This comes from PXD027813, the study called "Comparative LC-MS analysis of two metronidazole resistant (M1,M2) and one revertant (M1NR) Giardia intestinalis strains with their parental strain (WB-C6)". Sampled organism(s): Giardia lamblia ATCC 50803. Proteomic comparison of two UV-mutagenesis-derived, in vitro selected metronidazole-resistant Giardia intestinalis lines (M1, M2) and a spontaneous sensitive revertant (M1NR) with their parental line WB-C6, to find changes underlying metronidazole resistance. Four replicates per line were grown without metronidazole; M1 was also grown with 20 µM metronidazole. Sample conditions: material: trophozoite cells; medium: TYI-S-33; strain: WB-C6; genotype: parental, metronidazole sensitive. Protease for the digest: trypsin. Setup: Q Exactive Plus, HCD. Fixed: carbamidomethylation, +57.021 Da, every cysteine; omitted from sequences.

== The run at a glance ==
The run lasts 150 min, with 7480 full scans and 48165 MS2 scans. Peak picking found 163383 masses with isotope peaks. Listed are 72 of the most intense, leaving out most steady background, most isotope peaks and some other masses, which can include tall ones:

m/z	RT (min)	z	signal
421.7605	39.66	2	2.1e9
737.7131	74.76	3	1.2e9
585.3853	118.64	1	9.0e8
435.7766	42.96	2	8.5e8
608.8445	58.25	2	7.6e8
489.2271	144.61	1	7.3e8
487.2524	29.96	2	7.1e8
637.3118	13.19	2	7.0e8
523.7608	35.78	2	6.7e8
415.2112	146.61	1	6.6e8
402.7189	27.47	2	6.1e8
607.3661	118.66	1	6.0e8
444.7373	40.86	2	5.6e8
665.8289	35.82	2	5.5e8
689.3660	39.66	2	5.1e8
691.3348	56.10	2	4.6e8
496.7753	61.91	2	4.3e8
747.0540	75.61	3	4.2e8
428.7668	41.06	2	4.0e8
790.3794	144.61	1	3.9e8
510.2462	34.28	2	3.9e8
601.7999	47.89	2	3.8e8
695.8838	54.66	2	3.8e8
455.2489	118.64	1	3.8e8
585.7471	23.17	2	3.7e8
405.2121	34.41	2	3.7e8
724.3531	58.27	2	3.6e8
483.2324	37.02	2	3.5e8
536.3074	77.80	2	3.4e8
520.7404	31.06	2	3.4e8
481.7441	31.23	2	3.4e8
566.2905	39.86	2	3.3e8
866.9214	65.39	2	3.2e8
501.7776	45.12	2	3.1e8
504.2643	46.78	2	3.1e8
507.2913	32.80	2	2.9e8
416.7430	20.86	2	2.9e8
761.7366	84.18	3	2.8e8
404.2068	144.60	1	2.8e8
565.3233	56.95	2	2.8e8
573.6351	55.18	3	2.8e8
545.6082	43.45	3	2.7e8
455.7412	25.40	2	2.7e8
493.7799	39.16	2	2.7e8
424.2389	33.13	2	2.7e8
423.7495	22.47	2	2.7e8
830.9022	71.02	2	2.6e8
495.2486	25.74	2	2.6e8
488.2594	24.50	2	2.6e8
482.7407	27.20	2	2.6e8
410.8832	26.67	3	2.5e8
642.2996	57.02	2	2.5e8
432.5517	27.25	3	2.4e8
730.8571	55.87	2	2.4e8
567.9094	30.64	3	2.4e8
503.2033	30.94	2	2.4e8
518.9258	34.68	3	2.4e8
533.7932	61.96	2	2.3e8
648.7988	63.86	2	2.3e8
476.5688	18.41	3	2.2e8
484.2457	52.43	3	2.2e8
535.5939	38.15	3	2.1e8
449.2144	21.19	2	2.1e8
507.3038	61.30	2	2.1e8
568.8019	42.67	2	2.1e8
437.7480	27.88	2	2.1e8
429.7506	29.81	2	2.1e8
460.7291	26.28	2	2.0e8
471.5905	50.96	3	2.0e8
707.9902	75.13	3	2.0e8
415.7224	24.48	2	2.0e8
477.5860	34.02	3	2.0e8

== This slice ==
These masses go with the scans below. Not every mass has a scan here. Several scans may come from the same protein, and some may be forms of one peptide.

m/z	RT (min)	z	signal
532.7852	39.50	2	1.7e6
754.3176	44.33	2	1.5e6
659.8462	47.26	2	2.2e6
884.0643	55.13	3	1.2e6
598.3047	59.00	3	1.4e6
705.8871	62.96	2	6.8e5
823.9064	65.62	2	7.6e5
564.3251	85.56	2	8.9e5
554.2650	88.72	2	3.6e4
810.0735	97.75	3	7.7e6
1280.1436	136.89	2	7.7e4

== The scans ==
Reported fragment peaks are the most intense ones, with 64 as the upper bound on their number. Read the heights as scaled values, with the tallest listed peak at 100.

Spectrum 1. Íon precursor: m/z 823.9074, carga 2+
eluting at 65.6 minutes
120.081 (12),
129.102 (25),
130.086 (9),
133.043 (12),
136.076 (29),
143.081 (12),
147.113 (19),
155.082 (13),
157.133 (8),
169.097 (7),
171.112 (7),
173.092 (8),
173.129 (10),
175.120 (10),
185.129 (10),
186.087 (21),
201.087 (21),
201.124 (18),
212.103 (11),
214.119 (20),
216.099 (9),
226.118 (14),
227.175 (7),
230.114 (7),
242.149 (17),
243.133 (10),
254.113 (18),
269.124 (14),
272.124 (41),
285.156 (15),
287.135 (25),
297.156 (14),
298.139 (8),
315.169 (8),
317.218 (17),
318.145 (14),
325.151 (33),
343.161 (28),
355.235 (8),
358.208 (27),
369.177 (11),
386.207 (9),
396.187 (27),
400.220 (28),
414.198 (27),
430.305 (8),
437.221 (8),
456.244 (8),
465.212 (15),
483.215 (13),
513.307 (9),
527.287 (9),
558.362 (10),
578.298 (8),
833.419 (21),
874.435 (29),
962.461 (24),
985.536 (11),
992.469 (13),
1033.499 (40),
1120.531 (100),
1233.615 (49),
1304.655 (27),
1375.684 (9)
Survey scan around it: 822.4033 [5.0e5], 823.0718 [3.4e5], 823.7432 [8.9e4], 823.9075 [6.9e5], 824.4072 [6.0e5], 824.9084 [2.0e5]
Possible sequences:
1. EAAAALSAECDQLGLK, 99%
Protein: Uncharacterized protein (GL50803_0015545, A8BZ31)
Fragment annotation: y1 (147.11); y3 (317.22); y4 (430.31); y5 (558.36); y7 (833.42); y8 (962.46); y9 (1033.50); y10 (1120.53); y11 (1233.62); y12 (1304.66); y13 (1375.68); b2 (201.09); b3 (272.12); b4 (343.16); b5 (414.20); b6 (527.29); y1-H2O (129.10); y1-NH3 (130.09); b3-H2O (254.11); b4-H2O (325.15); b5-H2O (396.19); a2 (173.09); a4 (315.17); a5 (386.21); int AA (143.08); int AL-CO (157.13); int LG (171.11); int LS-CO (173.13); int AL (185.13); int LS (201.12); int AAA (214.12); int QL (242.15); int AAAA (285.16); Imm-C(cam) (133.04)

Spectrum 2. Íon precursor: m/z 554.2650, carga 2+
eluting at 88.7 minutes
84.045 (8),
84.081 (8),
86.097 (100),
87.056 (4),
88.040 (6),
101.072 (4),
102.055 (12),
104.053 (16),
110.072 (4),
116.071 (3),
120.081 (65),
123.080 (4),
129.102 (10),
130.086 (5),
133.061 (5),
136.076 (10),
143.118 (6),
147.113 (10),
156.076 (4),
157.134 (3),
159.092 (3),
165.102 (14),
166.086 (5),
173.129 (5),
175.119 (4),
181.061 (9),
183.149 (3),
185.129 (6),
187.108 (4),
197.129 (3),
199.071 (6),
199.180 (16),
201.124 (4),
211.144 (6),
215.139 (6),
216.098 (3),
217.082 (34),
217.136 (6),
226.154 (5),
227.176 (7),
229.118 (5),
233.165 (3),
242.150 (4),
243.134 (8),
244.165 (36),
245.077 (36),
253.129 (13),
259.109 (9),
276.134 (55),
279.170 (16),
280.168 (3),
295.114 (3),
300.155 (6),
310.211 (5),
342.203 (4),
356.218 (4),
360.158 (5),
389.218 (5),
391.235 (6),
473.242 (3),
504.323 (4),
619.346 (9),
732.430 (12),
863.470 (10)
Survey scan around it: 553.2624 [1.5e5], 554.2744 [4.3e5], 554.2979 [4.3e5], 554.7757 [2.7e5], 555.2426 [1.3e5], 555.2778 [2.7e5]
Possible sequences: no confident match

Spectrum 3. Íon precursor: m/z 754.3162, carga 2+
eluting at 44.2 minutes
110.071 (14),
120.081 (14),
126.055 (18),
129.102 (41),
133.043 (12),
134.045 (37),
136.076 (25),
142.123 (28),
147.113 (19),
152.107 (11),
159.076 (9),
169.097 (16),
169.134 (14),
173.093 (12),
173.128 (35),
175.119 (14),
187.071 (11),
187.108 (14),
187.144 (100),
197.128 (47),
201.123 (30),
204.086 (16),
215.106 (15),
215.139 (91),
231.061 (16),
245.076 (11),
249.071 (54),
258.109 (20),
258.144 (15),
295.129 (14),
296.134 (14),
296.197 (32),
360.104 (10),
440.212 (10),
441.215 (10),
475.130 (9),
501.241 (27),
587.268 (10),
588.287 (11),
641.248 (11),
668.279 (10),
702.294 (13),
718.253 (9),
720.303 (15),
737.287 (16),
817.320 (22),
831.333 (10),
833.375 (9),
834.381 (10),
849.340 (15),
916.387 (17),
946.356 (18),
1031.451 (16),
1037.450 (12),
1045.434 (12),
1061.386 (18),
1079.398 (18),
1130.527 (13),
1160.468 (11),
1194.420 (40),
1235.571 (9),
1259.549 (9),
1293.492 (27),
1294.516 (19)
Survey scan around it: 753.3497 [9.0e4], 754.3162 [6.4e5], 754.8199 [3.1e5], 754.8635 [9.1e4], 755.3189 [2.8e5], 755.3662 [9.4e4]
Possible sequences:
1. LTVDDDEKDVEDD, 99%
Protein: WD40 repeat protein (GL50803_0015531, A0A644F6B7)
Fragment annotation: y1 (134.05); y2 (249.07); y6 (720.30); y7 (849.34); y9 (1079.40); y10 (1194.42); y11 (1293.49); b2 (215.14); b9 (1031.45); b10 (1130.53); b11 (1259.55); y2-H2O (231.06); y3-H2O (360.10); y6-H2O (702.29); y7-H2O (831.33); y8-H2O (946.36); y9-H2O (1061.39); b2-H2O (197.13); b3-H2O (296.20); a2 (187.14); int TV-CO (173.13); int TV (201.12); int DE (245.08); int EK (258.14); int DDDE (475.13)

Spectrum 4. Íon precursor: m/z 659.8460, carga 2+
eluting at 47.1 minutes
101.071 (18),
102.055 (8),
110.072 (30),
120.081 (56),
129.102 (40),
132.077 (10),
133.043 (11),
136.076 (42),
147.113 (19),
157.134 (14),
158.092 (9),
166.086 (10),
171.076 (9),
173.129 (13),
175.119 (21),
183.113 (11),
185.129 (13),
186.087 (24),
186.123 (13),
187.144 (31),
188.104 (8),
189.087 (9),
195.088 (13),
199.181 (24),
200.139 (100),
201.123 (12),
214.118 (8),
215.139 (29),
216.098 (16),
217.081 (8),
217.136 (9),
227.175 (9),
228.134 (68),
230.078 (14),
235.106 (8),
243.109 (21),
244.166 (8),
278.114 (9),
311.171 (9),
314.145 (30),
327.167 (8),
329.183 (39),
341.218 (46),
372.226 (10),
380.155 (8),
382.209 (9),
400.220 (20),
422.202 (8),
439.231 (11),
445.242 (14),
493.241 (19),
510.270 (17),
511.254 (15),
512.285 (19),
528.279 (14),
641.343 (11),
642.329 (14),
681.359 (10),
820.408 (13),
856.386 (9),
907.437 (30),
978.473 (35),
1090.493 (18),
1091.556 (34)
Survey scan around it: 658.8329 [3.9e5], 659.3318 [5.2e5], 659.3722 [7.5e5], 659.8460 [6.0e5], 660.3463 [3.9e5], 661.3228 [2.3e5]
Possible sequences:
1. NILASGSADETIK, 90%
Protein: WD40 repeat protein (GL50803_0015531, A0A644F6B7)
Fragment annotation: y1 (147.11); y8 (820.41); y9 (907.44); y10 (978.47); y11 (1091.56); b2 (228.13); b3 (341.22); y1-H2O (129.10); a2 (200.14); int ASG (216.10); int LASG (329.18); Imm-E (102.06)

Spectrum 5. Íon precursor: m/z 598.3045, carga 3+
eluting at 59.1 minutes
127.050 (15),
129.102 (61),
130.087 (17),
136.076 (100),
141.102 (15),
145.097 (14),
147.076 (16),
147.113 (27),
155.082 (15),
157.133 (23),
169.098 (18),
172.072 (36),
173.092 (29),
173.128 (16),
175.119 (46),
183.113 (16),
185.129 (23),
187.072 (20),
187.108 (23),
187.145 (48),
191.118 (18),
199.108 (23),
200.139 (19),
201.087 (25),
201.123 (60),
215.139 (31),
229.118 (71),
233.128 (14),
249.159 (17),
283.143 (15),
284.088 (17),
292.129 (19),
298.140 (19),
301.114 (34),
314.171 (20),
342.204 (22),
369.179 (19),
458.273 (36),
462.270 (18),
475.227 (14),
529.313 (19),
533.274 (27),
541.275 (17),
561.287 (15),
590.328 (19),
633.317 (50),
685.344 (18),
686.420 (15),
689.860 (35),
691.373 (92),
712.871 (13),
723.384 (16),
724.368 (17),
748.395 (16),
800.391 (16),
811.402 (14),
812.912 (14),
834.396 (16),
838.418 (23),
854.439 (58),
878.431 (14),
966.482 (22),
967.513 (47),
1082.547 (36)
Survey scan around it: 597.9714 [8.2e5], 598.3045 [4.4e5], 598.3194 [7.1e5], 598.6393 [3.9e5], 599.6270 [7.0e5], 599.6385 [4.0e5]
Possible sequences:
1. GNELLAEVQDGHAPVSR with an M+1 precursor, 99%
Protein: Uncharacterized protein (GL50803_0015545, A8BZ31)
Fragment annotation: y1 (175.12); y4 (458.27); y5 (529.31); y7 (723.38); y8 (838.42); y9 (966.48); y10++ (533.27); y12++ (633.32); y13++ (689.86); b2 (172.07); b3 (301.11); y9-NH3++ (475.23); b3-NH3 (284.09); b16-H2O++ (800.39); int LAE (314.17)

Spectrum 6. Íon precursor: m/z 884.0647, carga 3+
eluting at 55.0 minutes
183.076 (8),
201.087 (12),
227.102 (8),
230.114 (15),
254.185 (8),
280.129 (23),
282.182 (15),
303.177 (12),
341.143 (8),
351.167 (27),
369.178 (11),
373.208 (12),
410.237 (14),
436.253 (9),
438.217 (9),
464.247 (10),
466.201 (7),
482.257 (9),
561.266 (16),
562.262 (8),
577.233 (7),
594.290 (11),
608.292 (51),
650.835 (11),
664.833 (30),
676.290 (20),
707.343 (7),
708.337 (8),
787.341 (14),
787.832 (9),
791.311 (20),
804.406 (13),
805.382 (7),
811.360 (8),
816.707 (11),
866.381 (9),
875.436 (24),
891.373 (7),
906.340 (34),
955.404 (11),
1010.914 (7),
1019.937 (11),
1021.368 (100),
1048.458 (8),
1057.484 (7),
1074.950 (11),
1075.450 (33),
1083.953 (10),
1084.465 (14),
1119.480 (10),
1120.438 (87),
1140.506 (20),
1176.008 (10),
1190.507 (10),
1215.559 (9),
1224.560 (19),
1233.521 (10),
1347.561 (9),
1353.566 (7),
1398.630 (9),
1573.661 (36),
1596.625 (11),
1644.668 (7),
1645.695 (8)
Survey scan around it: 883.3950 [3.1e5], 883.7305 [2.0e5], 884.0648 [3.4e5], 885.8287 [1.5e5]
Possible sequences:
1. EAPAIQEGAHAPENIVDDDDEEQR with an M+2 precursor, 99%
Protein: WD40 repeat protein (GL50803_0015531, A0A644F6B7)
Fragment annotation: y2 (303.18); y4 (561.27); y5 (676.29); y6 (791.31); y7 (906.34); y8 (1021.37); y9 (1120.44); y10 (1233.52); y11 (1347.56); y13 (1573.66); y13++ (787.34); y14 (1644.67); y15++ (891.37); y17++ (955.40); y18++ (1019.94); y19++ (1083.95); y20++ (1140.51); y21++ (1176.01); y22++ (1224.56); b2 (201.09); b4 (369.18); b5 (482.26); b14++ (708.34); y18-H2O++ (1010.91); y19-H2O++ (1074.95); y19-NH3++ (1075.45); y22-H2O++ (1215.56); b2-H2O (183.08); b3-H2O (280.13); b4-H2O (351.17); b5-H2O (464.25); b14-NH3 (1398.63); int PE (227.10); int PAI (282.18); int PEN (341.14); int PAIQ (410.24)

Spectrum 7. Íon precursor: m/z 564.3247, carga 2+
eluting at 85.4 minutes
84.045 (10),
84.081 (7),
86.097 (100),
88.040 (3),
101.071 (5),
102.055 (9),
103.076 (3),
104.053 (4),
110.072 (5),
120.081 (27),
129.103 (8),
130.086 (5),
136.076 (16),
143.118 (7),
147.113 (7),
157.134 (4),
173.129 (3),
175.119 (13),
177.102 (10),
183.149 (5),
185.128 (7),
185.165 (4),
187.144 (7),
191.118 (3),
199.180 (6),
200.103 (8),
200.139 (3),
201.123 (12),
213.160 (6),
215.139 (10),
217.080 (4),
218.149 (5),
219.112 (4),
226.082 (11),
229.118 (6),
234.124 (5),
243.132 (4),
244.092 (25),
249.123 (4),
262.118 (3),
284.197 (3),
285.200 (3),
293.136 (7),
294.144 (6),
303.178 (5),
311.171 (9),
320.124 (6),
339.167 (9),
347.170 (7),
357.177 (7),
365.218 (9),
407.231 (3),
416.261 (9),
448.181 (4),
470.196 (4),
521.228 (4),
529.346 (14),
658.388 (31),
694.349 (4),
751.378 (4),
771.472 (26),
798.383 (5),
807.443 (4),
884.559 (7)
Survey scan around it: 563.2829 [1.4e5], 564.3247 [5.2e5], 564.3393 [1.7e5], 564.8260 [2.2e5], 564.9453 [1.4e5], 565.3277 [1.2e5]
Possible sequences:
1. ENIIELLQR, 99%
Protein: Uncharacterized protein (GL50803_0015522, A8B2N6)
Fragment annotation: y1 (175.12); y2 (303.18); y3 (416.26); y4 (529.35); y5 (658.39); y6 (771.47); y7 (884.56); b2 (244.09); b3 (357.18); b2-H2O (226.08); b3-H2O (339.17); a1 (102.06); int IE-CO (215.14); int IE (243.13); Imm-E-H2O (84.05); Imm-L/I (86.10); Imm-Q (101.07)

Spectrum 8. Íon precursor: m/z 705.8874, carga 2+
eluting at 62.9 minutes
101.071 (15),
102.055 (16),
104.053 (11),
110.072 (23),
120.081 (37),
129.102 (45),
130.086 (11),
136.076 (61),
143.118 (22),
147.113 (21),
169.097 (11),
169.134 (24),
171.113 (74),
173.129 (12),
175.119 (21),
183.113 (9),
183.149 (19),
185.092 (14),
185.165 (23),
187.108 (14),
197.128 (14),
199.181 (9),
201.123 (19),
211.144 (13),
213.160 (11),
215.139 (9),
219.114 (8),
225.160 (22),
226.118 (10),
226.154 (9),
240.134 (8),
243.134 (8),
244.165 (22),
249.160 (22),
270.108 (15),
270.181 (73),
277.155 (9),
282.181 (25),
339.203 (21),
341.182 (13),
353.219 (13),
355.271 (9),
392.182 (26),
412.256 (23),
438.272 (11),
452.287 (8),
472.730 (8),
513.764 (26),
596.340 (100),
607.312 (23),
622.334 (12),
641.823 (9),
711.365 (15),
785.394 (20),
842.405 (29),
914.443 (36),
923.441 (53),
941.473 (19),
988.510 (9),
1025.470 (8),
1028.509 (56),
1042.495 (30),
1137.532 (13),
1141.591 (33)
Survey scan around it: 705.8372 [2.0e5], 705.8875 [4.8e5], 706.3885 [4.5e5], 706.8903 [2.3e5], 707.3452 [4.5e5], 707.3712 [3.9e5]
Possible sequences:
1. VAVISVMDPSPAPK, 99%
Protein: WD40 repeat protein (GL50803_0015531, A0A644F6B7)
Fragment annotation: y1 (147.11); y2 (244.17); y4 (412.26); y6 (596.34); y7 (711.37); y8 (842.41); y9 (941.47); y10 (1028.51); y11 (1141.59); b2 (171.11); b3 (270.18); y1-H2O (129.10); y1-NH3 (130.09); y2-H2O (226.15); b5-H2O (452.29); a2 (143.12); Imm-M (104.05)

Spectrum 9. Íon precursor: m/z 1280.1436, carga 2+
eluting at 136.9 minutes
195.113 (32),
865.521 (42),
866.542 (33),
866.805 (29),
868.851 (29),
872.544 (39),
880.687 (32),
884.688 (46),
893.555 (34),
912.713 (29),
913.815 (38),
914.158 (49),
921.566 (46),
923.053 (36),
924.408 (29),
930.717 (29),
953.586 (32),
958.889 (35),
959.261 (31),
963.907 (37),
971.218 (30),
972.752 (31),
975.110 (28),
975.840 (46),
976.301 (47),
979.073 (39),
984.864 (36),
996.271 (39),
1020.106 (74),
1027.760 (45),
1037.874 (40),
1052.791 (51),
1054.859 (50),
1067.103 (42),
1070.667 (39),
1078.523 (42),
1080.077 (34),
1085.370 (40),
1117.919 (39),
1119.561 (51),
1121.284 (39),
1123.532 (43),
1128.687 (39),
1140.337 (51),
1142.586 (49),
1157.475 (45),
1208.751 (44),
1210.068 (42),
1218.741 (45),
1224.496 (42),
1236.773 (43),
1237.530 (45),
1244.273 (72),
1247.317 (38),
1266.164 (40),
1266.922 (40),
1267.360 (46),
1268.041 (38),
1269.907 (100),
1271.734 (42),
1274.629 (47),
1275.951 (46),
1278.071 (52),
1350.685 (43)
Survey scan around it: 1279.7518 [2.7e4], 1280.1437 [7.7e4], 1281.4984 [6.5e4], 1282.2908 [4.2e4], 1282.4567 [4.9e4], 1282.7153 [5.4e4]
Possible sequences: no reliable match

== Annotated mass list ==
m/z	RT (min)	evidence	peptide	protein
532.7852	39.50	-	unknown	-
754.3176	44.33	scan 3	LTVDDDEKDVEDD	WD40 repeat protein (A0A644F6B7)
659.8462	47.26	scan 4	NILASGSADETIK	WD40 repeat protein (A0A644F6B7)
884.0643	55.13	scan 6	EAPAIQEGAHAPENIVDDDDEEQR with an M+2 precursor	WD40 repeat protein (A0A644F6B7)
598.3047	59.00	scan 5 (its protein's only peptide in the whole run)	GNELLAEVQDGHAPVSR with an M+1 precursor	Uncharacterized protein (A8BZ31) (rests on one peptide)
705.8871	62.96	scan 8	VAVISVMDPSPAPK	WD40 repeat protein (A0A644F6B7)
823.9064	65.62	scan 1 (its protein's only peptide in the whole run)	EAAAALSAECDQLGLK	Uncharacterized protein (A8BZ31) (rests on one peptide)
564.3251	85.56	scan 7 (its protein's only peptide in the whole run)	ENIIELLQR	Uncharacterized protein (A8B2N6) (rests on one peptide)
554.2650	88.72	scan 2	unknown	-
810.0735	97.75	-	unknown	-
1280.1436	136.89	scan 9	unknown	-

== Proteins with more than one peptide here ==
- Scans 1 and 5: 2 peptides of Uncharacterized protein (GL50803_0015545, A8BZ31). These scans cover residues 339-354 and 454-470 of its 624 residues.
- Scans 3, 4, 6 and 8: 4 peptides of WD40 repeat protein (GL50803_0015531, A0A644F6B7). These scans cover residues 68-91, 233-245, 290-303 and 468-480 of its 480 residues.